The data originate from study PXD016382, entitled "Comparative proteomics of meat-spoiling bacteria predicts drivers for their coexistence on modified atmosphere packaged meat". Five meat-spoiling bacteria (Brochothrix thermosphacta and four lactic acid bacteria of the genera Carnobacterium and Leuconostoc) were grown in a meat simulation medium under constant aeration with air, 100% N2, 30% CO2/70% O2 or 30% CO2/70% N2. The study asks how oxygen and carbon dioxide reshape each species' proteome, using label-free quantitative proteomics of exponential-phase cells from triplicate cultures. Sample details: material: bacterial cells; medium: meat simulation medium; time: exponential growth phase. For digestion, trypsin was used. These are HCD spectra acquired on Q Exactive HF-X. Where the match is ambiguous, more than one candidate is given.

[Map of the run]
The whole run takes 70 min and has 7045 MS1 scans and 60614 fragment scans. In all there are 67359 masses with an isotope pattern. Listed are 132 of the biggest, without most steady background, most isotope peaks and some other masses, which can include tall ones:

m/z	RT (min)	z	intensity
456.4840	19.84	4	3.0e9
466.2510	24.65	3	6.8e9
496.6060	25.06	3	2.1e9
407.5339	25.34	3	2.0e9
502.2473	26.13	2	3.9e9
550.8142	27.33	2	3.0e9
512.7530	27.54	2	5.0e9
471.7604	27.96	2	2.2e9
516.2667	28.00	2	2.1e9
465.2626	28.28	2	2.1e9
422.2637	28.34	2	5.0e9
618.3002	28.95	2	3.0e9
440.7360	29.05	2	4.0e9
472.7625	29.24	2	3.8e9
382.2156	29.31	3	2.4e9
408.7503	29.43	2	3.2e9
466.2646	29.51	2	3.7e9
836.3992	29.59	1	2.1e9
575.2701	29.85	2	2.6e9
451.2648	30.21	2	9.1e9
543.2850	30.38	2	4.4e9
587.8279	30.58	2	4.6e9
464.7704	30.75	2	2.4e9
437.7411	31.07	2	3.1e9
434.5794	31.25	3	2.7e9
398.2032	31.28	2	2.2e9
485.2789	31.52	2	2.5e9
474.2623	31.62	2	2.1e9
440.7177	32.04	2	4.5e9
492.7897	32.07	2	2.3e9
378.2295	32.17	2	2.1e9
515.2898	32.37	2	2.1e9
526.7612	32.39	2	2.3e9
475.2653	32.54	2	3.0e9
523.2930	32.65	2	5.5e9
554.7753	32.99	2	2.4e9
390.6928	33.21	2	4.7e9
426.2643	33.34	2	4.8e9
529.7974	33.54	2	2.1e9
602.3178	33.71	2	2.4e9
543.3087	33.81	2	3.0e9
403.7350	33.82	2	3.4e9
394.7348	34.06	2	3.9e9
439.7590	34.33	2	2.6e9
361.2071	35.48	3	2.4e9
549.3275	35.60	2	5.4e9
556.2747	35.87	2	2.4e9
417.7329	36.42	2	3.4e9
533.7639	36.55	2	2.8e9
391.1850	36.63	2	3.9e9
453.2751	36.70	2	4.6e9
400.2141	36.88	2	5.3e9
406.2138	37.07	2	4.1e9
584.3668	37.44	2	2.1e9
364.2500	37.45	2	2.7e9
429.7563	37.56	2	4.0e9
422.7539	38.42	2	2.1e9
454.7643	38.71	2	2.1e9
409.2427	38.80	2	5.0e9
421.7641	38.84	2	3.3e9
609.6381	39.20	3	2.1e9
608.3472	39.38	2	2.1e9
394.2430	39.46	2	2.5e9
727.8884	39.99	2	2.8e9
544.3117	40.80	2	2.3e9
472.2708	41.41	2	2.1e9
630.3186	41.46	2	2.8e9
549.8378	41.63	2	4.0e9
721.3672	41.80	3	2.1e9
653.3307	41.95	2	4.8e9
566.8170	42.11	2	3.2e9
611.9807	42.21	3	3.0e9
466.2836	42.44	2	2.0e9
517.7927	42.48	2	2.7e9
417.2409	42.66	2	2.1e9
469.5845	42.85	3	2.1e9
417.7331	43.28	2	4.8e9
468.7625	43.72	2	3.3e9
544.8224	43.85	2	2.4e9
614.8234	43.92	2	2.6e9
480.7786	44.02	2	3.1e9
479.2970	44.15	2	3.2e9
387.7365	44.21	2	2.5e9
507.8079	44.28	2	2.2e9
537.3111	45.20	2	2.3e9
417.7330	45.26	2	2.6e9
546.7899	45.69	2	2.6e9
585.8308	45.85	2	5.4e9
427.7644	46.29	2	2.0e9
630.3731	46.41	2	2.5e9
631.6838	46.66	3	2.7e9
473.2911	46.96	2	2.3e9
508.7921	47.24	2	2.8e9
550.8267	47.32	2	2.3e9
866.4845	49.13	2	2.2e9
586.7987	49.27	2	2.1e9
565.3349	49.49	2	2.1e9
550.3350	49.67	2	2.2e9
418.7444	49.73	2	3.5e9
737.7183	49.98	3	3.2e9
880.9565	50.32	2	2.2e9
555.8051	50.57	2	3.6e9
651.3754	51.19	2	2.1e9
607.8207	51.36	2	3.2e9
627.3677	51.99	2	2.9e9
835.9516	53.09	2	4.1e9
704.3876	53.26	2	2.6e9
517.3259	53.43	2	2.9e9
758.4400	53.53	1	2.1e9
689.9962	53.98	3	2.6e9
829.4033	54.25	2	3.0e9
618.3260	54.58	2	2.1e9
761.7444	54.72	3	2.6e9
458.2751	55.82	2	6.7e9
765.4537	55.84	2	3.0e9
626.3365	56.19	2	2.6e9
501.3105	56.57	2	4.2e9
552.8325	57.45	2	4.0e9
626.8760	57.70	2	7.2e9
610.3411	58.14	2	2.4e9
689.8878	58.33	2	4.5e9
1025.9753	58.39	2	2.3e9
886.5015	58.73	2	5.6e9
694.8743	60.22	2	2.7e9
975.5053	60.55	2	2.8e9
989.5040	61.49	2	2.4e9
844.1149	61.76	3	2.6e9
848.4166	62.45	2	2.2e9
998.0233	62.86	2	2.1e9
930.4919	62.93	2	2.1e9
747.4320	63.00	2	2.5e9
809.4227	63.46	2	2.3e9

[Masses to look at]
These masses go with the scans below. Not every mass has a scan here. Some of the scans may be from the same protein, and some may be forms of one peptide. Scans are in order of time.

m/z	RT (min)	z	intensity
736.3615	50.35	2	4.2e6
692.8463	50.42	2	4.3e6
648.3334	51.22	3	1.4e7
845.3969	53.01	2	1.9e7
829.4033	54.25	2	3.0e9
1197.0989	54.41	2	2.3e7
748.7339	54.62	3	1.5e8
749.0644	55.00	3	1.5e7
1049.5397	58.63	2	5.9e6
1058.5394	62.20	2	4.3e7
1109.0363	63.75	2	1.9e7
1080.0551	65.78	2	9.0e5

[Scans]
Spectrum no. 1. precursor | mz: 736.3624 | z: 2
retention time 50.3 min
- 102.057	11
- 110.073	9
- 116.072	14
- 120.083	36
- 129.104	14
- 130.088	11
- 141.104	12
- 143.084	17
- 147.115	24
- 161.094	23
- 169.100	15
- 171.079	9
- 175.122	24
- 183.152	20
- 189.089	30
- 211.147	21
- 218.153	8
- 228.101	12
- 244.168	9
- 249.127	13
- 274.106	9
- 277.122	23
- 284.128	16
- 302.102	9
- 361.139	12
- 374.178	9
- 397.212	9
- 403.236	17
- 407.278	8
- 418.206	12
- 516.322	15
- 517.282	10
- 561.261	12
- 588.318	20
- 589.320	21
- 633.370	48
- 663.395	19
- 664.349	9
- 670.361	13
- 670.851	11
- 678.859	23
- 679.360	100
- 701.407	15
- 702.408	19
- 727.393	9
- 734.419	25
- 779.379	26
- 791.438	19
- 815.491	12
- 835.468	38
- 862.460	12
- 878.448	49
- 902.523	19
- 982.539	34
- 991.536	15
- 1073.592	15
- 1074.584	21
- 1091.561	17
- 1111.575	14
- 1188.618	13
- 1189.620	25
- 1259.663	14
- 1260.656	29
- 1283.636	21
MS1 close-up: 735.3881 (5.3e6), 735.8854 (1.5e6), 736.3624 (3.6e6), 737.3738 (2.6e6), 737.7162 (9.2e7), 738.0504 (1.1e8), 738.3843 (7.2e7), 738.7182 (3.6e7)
Peak annotations:
147.115	y1 +K
633.370	y5
734.419	y6 +T
835.468	y7 +T
982.539	y8 +F
1111.575	y9 +E
1283.636	y11 +GD
189.089	b2 +ST
361.139	b4 +GD
129.104	y1-18
130.088	y1-17
171.079	b2-18
228.101	b3-18
161.094	a2
274.106	internal TGD
302.102	internal GDE
374.178	internal PEF
102.057	imm E
120.083	imm F
Match: STGDEFTTPEFIK (prob. 0.99)
From: Enolase (eno, A0AB35G0D6)

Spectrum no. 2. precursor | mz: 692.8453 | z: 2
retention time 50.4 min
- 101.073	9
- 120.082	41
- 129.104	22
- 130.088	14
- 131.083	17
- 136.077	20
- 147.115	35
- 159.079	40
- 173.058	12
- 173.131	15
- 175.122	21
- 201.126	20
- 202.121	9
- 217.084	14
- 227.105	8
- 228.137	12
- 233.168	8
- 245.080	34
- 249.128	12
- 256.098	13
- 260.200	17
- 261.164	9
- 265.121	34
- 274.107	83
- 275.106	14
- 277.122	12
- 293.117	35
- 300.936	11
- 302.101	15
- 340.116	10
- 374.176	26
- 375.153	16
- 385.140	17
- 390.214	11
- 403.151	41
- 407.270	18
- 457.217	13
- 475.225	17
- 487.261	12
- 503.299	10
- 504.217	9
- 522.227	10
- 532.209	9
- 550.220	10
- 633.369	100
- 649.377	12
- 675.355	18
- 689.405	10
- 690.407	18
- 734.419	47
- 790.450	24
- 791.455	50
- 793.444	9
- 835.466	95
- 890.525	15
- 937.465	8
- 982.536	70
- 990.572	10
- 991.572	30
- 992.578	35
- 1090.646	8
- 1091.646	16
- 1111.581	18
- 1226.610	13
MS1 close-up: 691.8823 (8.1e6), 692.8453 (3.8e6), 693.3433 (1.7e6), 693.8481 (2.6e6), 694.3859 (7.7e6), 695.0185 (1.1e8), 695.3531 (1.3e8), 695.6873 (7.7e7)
Against scan 1, the neutral mass is about 87.03 Da lighter. The peaks in common include scan 1's y1, y5, y6, y7, y8 and y9. Moved by the same mass: scan 1's b4 to 274.107 (b3 here).
Peak annotations:
147.115	y1 +K
260.200	y2 +I
407.270	y3 +F
633.369	y5 +PE
734.419	y6 +T
835.466	y7 +T
982.536	y8 +F
1111.581	y9 +E
1226.610	y10 +D
159.079	b2 +TG
274.107	b3 +D
403.151	b4 +E
550.220	b5 +F
129.104	y1-18
130.088	y1-17
256.098	b3-18
385.140	b4-18
532.209	b5-18
131.083	a2
375.153	a4
522.227	a5
173.058	internal GD
217.084	internal DE-28
227.105	internal PE
233.168	internal FI-28
245.080	internal DE
249.128	internal FT
261.164	internal FI
277.122	internal EF
302.101	internal GDE
374.176	internal PEF
475.225	internal TPEF
487.261	internal PEFI
120.082	imm F
Match: TGDEFTTPEFIK (prob. 0.99)
From: Enolase (eno, A0AB35G0D6)

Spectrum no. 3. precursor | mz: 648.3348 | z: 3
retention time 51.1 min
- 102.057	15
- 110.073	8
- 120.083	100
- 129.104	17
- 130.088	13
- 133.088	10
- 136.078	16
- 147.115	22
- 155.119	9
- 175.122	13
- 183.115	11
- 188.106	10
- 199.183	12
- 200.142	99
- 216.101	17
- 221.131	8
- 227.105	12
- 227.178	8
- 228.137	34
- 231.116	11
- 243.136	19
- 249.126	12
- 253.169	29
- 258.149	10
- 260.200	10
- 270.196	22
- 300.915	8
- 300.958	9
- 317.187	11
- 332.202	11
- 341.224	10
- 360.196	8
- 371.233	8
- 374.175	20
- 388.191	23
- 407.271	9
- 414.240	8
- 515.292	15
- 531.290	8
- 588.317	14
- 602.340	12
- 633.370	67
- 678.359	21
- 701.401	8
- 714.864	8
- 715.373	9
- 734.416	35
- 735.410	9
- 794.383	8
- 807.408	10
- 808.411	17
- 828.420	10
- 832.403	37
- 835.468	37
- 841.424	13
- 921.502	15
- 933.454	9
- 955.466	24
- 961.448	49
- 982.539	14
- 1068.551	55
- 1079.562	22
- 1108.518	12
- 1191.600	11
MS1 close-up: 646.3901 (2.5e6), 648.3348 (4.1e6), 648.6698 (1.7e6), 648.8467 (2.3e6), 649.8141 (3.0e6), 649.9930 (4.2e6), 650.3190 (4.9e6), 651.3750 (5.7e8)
Compared with scan 1, the neutral mass is about 471.27 Da heavier. Recurring here: that scan's y1, y5, y6, y7 and y8. Shifted by that mass: scan 1's b4 to 832.403 (b7 here).
Peak annotations:
147.115	y1 +K
260.200	y2 +I
407.271	y3 +F
633.370	y5 +PE
317.187	y5(2+)
734.416	y6 +T
835.468	y7 +T
982.539	y8 +F
270.196	b2 +LR
832.403	b7
961.448	b8 +E
1108.518	b9 +F
129.104	y1-18
130.088	y1-17
253.169	b2-17
933.454	a8
374.175	internal PEF
102.057	imm E
120.083	imm F
Match: LRW(+15.99)STGDEFTTPEFIK (prob. 0.70)
From: Enolase (eno, A0AB35G0D6), if the peptide is right

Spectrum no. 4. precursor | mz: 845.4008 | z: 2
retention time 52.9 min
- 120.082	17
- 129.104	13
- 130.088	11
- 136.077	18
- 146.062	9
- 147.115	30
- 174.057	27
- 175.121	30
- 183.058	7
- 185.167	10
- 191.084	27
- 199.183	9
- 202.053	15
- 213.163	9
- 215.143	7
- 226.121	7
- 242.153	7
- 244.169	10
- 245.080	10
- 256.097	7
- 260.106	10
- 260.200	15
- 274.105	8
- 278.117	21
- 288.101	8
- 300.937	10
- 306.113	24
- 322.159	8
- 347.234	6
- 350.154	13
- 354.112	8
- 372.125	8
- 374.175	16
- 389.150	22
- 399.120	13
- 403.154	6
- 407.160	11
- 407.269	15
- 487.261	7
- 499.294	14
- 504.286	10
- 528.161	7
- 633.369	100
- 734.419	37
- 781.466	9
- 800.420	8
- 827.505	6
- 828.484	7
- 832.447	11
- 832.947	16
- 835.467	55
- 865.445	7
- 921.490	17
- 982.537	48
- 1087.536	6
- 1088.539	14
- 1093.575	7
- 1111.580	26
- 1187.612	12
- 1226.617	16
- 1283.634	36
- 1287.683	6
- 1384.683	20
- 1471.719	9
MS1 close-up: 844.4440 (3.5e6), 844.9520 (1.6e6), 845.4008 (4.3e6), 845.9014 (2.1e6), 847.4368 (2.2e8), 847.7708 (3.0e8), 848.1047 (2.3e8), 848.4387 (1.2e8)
Relative to scan 1, the neutral mass is about 218.08 Da heavier. The peaks in common include scan 1's y1, y5, y6, y7, y8, y9 and y11. Moved by the same mass: scan 1's b2 to 407.160 (b3 here).
Peak annotations:
147.115	y1 +K
260.200	y2 +I
407.269	y3 +F
633.369	y5 +PE
734.419	y6 +T
835.467	y7 +T
982.537	y8 +F
1111.580	y9 +E
1226.617	y10 +D
1283.634	y11 +G
1384.683	y12 +T
1471.719	y13 +S
306.113	b2 +W(+31.99)S
407.160	b3 +T
129.104	y1-18
130.088	y1-17
1093.575	y9-18
288.101	b2-18
389.150	b3-18
191.084	a1
278.117	a2
245.080	internal DE
256.097	internal TGD-18
274.105	internal TGD
374.175	internal PEF
403.154	internal TGDE
487.261	internal PEFI
120.082	imm F
Match: W(+31.99)STGDEFTTPEFIK (prob. 0.90)
From: Enolase (eno, A0AB35G0D6)

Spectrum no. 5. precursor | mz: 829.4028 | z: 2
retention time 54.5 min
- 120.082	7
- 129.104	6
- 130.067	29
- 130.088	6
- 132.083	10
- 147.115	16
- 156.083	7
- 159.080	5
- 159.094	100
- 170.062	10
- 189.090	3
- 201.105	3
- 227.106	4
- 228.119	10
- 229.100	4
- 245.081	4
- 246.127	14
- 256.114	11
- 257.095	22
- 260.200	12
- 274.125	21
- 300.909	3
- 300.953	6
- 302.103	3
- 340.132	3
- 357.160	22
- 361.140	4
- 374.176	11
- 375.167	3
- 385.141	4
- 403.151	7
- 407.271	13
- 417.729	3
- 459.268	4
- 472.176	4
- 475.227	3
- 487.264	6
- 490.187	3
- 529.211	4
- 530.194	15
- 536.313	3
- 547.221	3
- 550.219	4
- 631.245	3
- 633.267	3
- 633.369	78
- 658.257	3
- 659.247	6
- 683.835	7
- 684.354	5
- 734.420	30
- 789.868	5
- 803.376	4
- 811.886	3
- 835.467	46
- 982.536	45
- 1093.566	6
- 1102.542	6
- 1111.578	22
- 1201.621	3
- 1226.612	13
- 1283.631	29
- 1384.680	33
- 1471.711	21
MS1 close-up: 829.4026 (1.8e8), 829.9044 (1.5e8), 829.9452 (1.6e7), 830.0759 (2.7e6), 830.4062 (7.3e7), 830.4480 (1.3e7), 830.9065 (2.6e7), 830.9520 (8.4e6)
Relative to scan 4, the neutral mass is about 32.00 Da lighter. Shared peaks include that scan's y6, y7, y8, y9, y10, y11, y12 and y13. Moved by the same mass: that scan's b2 to 274.125, b3 to 375.167.
Peak annotations:
147.115	y1 +K
260.200	y2 +I
407.271	y3 +F
536.313	y4 +E
633.369	y5 +P
734.420	y6 +T
835.467	y7 +T
982.536	y8 +F
1111.578	y9 +E
1226.612	y10 +D
1283.631	y11 +G
1384.680	y12 +T
1471.711	y13 +S
274.125	b2 +WS
375.167	b3 +T
547.221	b5 +GD
129.104	y1-18
130.088	y1-17
1093.566	y9-18
683.835	y12-18(2+)
256.114	b2-18
357.160	b3-18
529.211	b5-18
658.257	b6-18
246.127	a2
159.080	internal TG
189.090	internal ST
227.106	internal PE
245.081	internal DE
302.103	internal GDE
361.140	internal STGD
374.176	internal PEF
403.151	internal TGDE
475.227	internal TPEF
487.264	internal PEFI
120.082	imm F
159.094	imm W
Match: WSTGDEFTTPEFIK (prob. 0.99)
From: Enolase (eno, A0AB35G0D6)

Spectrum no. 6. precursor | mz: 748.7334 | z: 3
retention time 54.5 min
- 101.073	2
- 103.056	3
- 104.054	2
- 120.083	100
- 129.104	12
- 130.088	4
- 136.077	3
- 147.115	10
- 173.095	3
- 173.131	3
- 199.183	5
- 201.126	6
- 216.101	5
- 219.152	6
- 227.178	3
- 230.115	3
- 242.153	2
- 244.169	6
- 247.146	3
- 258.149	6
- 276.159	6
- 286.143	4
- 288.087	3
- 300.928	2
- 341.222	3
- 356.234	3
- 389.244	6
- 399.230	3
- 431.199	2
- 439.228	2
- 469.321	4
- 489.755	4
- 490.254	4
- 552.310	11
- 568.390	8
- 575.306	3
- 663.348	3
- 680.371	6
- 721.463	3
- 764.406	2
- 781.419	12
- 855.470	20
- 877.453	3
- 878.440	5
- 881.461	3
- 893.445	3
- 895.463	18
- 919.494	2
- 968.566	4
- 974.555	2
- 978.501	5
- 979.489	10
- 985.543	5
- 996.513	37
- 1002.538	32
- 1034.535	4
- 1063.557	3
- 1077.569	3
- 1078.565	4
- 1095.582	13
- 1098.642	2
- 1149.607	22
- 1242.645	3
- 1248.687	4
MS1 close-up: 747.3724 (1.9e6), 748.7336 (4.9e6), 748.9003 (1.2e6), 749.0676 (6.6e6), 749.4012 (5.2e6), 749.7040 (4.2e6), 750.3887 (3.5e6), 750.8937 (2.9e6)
Peak annotations:
147.115	y1 +K
276.159	y2 +E
389.244	y3 +L
552.310	y4 +Y
680.371	y5 +Q
781.419	y6 +T
895.463	y7 +N
996.513	y8 +T
1095.582	y9 +V
1242.645	y10 +F
356.234	b3 +KVQ
469.321	b4 +L
568.390	b5 +V
855.470	b8 +GDD
1002.538	b9 +F
1149.607	b10 +F
575.306	b10(2+)
1248.687	b11 +V
129.104	y1-18
130.088	y1-17
258.149	y2-18
663.348	y5-17
877.453	y7-18
878.440	y7-17
439.228	y7-18(2+)
978.501	y8-18
979.489	y8-17
489.755	y8-18(2+)
1077.569	y9-18
1078.565	y9-17
173.131	internal VT-28
201.126	internal VT
216.101	internal TN
219.152	internal FV-28
230.115	internal TQ
242.153	internal QL
247.146	internal FV
288.087	internal GDD
341.222	internal VQL
101.073	imm Q
120.083	imm F
136.077	imm Y
490.254	y8-18(2+)+i
Match: KVQLVGDDFFVTNTQYLEK (prob. 0.99)
From: Enolase (eno, A0AB35G0D6)

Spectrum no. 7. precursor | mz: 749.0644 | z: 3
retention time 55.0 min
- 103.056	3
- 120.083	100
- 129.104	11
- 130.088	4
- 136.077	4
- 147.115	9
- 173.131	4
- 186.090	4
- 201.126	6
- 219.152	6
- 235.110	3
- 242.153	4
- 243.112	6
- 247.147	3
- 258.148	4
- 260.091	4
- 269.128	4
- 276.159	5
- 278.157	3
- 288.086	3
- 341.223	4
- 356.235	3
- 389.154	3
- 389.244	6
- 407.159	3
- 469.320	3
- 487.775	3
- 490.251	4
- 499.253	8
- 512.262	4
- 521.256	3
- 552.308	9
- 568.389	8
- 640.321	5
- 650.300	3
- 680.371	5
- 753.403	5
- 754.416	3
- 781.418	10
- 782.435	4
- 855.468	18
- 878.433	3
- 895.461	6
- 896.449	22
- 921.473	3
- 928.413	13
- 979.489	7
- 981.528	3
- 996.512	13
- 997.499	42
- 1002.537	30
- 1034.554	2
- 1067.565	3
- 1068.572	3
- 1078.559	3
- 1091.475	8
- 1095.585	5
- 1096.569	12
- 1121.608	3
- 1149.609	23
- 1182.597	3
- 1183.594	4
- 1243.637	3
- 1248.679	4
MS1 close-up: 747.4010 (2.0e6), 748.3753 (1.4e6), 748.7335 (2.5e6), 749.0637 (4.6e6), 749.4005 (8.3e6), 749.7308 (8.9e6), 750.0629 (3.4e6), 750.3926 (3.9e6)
Relative to scan 6, the neutral mass is about 0.99 Da heavier. Recurring here: scan 6's b10, b11, y1, y2, y3, y4, y5 and y6. Shifted by that mass: that scan's y7 to 896.449, y8 to 997.499, y9 to 1096.569, y10 to 1243.637.
Peak annotations:
147.115	y1 +K
276.159	y2 +E
389.244	y3 +L
552.308	y4 +Y
680.371	y5 +Q
781.418	y6 +T
896.449	y7 +N(+0.98)
997.499	y8 +T
499.253	y8(2+)
1096.569	y9 +V
1243.637	y10 +F
356.235	b3 +KVQ
469.320	b4 +L
568.389	b5 +V
855.468	b8 +GDD
1002.537	b9 +F
1149.609	b10 +F
1248.679	b11 +V
129.104	y1-18
130.088	y1-17
258.148	y2-18
878.433	y7-18
979.489	y8-18
490.251	y8-18(2+)
1078.559	y9-18
1121.608	a10
173.131	internal VT-28
201.126	internal VT
219.152	internal FV-28
242.153	internal QL
247.147	internal FV
288.086	internal GDD
341.223	internal VQL
120.083	imm F
136.077	imm Y
Match: KVQLVGDDFFVTN(+0.98)TQYLEK (prob. 0.95)
From: Enolase (eno, A0AB35G0D6)

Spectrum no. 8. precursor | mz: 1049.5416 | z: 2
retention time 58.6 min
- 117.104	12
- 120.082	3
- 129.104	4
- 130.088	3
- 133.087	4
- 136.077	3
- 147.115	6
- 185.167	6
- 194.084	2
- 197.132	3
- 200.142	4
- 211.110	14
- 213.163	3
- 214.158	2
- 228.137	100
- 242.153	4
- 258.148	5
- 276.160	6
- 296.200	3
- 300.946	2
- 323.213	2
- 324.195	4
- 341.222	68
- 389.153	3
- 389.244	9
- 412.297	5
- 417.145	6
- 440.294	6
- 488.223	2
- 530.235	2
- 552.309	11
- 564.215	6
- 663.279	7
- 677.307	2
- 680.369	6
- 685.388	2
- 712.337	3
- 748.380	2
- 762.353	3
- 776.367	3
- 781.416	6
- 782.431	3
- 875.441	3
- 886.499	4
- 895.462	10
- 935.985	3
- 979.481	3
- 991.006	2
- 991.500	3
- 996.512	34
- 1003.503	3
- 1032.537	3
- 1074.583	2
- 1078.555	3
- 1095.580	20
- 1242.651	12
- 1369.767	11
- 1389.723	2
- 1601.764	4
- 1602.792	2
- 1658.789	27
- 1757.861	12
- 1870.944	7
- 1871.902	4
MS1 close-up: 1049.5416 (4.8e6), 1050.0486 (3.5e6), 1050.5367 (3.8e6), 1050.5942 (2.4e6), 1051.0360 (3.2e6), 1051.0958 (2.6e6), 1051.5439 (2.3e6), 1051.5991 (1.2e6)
Peak annotations:
147.115	y1 +K
276.160	y2 +E
389.244	y3 +L
552.309	y4 +Y
680.369	y5 +Q
781.416	y6 +T
895.462	y7 +N
996.512	y8 +T
1095.580	y9 +V
1242.651	y10 +F
1389.723	y11 +F
1601.764	y13 +DD(-18.01)
1658.789	y14 +G
1757.861	y15 +V
1870.944	y16 +L
228.137	b2 +VQ
341.222	b3 +L
440.294	b4 +V
1003.503	b9
129.104	y1-18
130.088	y1-17
258.148	y2-18
979.481	y8-17
1078.555	y9-17
991.006	y17-18(2+)
991.500	y17-17(2+)
211.110	b2-17
323.213	b3-18
324.195	b3-17
200.142	a2
412.297	a4
185.167	internal LV-28
213.163	internal LV
214.158	internal QL-28
242.153	internal QL
417.145	internal GDD(-18.01)F
120.082	imm F
136.077	imm Y
Match: VQLVGDD(-18.01)FFVTNTQYLEK (prob. 0.45); VQLVGD(-18.01)DFFVTNTQYLEK (prob. 0.40)
From: Enolase (eno, A0AB35G0D6)

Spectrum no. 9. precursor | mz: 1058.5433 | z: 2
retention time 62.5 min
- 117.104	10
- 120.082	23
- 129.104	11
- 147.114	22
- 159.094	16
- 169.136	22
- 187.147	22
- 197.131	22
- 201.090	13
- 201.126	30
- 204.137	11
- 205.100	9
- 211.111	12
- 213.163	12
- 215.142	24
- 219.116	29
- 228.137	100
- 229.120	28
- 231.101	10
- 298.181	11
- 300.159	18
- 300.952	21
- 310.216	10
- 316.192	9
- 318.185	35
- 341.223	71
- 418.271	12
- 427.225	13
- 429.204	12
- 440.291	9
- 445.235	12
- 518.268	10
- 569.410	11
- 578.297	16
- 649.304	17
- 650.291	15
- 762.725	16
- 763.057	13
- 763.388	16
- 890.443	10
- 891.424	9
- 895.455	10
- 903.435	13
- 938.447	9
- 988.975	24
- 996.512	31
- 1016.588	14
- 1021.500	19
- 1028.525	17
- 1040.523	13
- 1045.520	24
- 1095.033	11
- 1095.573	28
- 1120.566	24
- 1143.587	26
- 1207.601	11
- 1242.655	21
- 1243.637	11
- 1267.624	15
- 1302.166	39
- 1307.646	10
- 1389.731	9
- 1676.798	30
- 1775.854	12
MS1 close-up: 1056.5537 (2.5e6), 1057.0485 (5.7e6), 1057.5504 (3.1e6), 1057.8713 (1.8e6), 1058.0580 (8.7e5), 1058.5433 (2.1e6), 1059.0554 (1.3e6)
Against scan 6, this peptide measures about 128.11 Da lighter. Shared peaks include that scan's y1, y7, y8, y9 and y10. Moved by the same mass: that scan's b4 to 341.223 (b3 here), b5 to 440.291 (b4 here), b10 to 1021.500 (b9 here), b11 to 1120.566 (b10 here).
Peak annotations:
147.114	y1 +K
895.455	y7
996.512	y8 +T
1095.573	y9 +V
1242.655	y10 +F
1389.731	y11 +F
1676.798	y14 +GDD
1775.854	y15 +V
228.137	b2 +VQ
341.223	b3 +L
440.291	b4 +V
1021.500	b9
1120.566	b10 +V
129.104	y1-18
763.388	y6-18
211.111	b2-17
120.082	imm F
Match: VQLVGDDFFVTNTQYLEK (prob. 0.99)
From: Enolase (eno, A0AB35G0D6)

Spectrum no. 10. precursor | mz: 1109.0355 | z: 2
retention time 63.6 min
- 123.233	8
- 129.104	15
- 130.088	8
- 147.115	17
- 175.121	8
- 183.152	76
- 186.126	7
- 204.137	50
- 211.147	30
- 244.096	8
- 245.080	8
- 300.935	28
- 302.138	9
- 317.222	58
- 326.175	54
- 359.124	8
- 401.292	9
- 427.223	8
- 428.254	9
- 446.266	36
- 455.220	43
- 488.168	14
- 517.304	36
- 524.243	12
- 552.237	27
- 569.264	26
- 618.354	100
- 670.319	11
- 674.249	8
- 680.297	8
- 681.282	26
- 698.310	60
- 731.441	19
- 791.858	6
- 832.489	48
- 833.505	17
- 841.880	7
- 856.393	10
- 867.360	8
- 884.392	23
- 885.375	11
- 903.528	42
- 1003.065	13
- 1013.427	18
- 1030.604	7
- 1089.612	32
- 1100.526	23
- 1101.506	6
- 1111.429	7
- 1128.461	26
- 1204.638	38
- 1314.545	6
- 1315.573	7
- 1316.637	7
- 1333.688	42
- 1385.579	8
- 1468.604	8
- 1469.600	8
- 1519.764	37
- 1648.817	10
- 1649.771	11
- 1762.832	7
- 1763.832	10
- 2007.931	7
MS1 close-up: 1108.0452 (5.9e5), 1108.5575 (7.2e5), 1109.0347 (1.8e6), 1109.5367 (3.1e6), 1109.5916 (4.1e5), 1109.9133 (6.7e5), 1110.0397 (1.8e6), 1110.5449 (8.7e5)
Peak annotations:
147.115	y1 +K
204.137	y2 +G
317.222	y3 +L
446.266	y4 +E
517.304	y5 +A
618.354	y6 +T
731.441	y7 +I
832.489	y8 +T
903.528	y9 +A
1089.612	y10 +W
1204.638	y11 +D
1333.688	y12 +E
1519.764	y13 +W
1648.817	y14 +E
211.147	b2 +PI
326.175	b3 +D
455.220	b4 +E
569.264	b5 +N
698.310	b6 +E
884.392	b7 +W
1013.427	b8 +E
1128.461	b9 +D
1314.545	b10 +W
1385.579	b11 +A
129.104	y1-18
130.088	y1-17
186.126	y2-18
428.254	y4-18
552.237	b5-17
680.297	b6-18
681.282	b6-17
867.360	b7-17
1111.429	b9-17
1469.600	b12-17
183.152	a2
427.223	a4
856.393	a7
1100.526	parent-17(2+)
244.096	internal EN
245.080	internal DE
302.138	internal TAE
359.124	internal DEN
488.168	internal DENE
Match: PIDENEWEDWATITAELGK (prob. 0.99)
From: Enolase (eno, A0AB35G0D6)

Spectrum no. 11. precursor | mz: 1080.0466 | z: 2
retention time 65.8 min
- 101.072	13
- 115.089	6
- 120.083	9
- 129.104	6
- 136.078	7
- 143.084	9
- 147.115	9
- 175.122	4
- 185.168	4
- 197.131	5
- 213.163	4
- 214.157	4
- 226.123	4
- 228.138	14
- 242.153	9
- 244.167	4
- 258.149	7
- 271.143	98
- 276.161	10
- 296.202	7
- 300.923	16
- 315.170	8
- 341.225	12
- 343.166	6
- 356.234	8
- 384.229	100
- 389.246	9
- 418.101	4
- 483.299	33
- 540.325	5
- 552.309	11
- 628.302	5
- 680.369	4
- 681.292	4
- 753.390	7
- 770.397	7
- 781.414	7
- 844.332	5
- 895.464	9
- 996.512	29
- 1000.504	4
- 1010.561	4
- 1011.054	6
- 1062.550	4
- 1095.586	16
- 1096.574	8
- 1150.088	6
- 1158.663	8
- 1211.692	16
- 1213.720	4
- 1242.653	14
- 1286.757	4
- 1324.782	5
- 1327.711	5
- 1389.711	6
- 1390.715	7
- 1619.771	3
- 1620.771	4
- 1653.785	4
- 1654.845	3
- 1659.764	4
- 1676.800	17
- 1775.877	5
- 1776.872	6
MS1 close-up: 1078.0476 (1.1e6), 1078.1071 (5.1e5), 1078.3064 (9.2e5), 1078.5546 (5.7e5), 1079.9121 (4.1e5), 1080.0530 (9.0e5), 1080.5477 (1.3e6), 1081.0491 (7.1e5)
Compared with scan 9, the neutral mass is about 43.01 Da heavier. Shared peaks include that scan's y1, y7, y8, y9, y10, y11, y14 and y15. Moved by the same mass: that scan's b2 to 271.143, b3 to 384.229, b4 to 483.299.
Peak annotations:
147.115	y1 +K
276.161	y2 +E
389.246	y3 +L
552.309	y4 +Y
680.369	y5 +Q
781.414	y6 +T
895.464	y7 +N
996.512	y8 +T
1095.586	y9 +V
1242.653	y10 +F
1389.711	y11 +F
1619.771	y13 +DD
1676.800	y14 +G
1775.877	y15 +V
143.084	b1 +(+43.01)-V
271.143	b2 +Q
384.229	b3 +L
483.299	b4 +V
540.325	b5 +G
129.104	y1-18
258.149	y2-18
1659.764	y14-17
1000.504	y17-17(2+)
115.089	a1
356.234	a3
185.168	internal LV-28
213.163	internal LV
214.157	internal QL-28
242.153	internal QL
315.170	internal VTN
341.225	internal QLV
101.072	imm Q
120.083	imm F
136.078	imm Y
1390.715	y11+i
1620.771	y13+i
1776.872	y15+i
Match: (+43.01)-VQLVGDDFFVTNTQYLEK (prob. 0.90)
From: Enolase (eno, A0AB35G0D6)

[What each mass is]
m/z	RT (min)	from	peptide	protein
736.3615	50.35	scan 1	STGDEFTTPEFIK	eno
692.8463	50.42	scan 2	TGDEFTTPEFIK	eno
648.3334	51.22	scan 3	LRW(+15.99)STGDEFTTPEFIK (uncertain)	eno, if the peptide is right
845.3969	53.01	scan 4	W(+31.99)STGDEFTTPEFIK	eno
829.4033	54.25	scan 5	WSTGDEFTTPEFIK	eno
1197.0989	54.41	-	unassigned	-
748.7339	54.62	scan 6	KVQLVGDDFFVTNTQYLEK	eno
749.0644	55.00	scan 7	KVQLVGDDFFVTN(+0.98)TQYLEK	eno
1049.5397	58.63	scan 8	VQLVGDD(-18.01)FFVTNTQYLEK (site uncertain)	eno
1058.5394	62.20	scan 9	VQLVGDDFFVTNTQYLEK	eno
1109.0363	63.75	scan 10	PIDENEWEDWATITAELGK	eno
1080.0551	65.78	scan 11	(+43.01)-VQLVGDDFFVTNTQYLEK	eno

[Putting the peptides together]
- Scans 1, 2, 4, 5, 6, 7, 8, 9, 10 and 11: 6 peptides of Enolase (eno, A0AB35G0D6). These scans cover residues 261-274 and 291-328 of its 441 residues. Scan 3 may belong here too.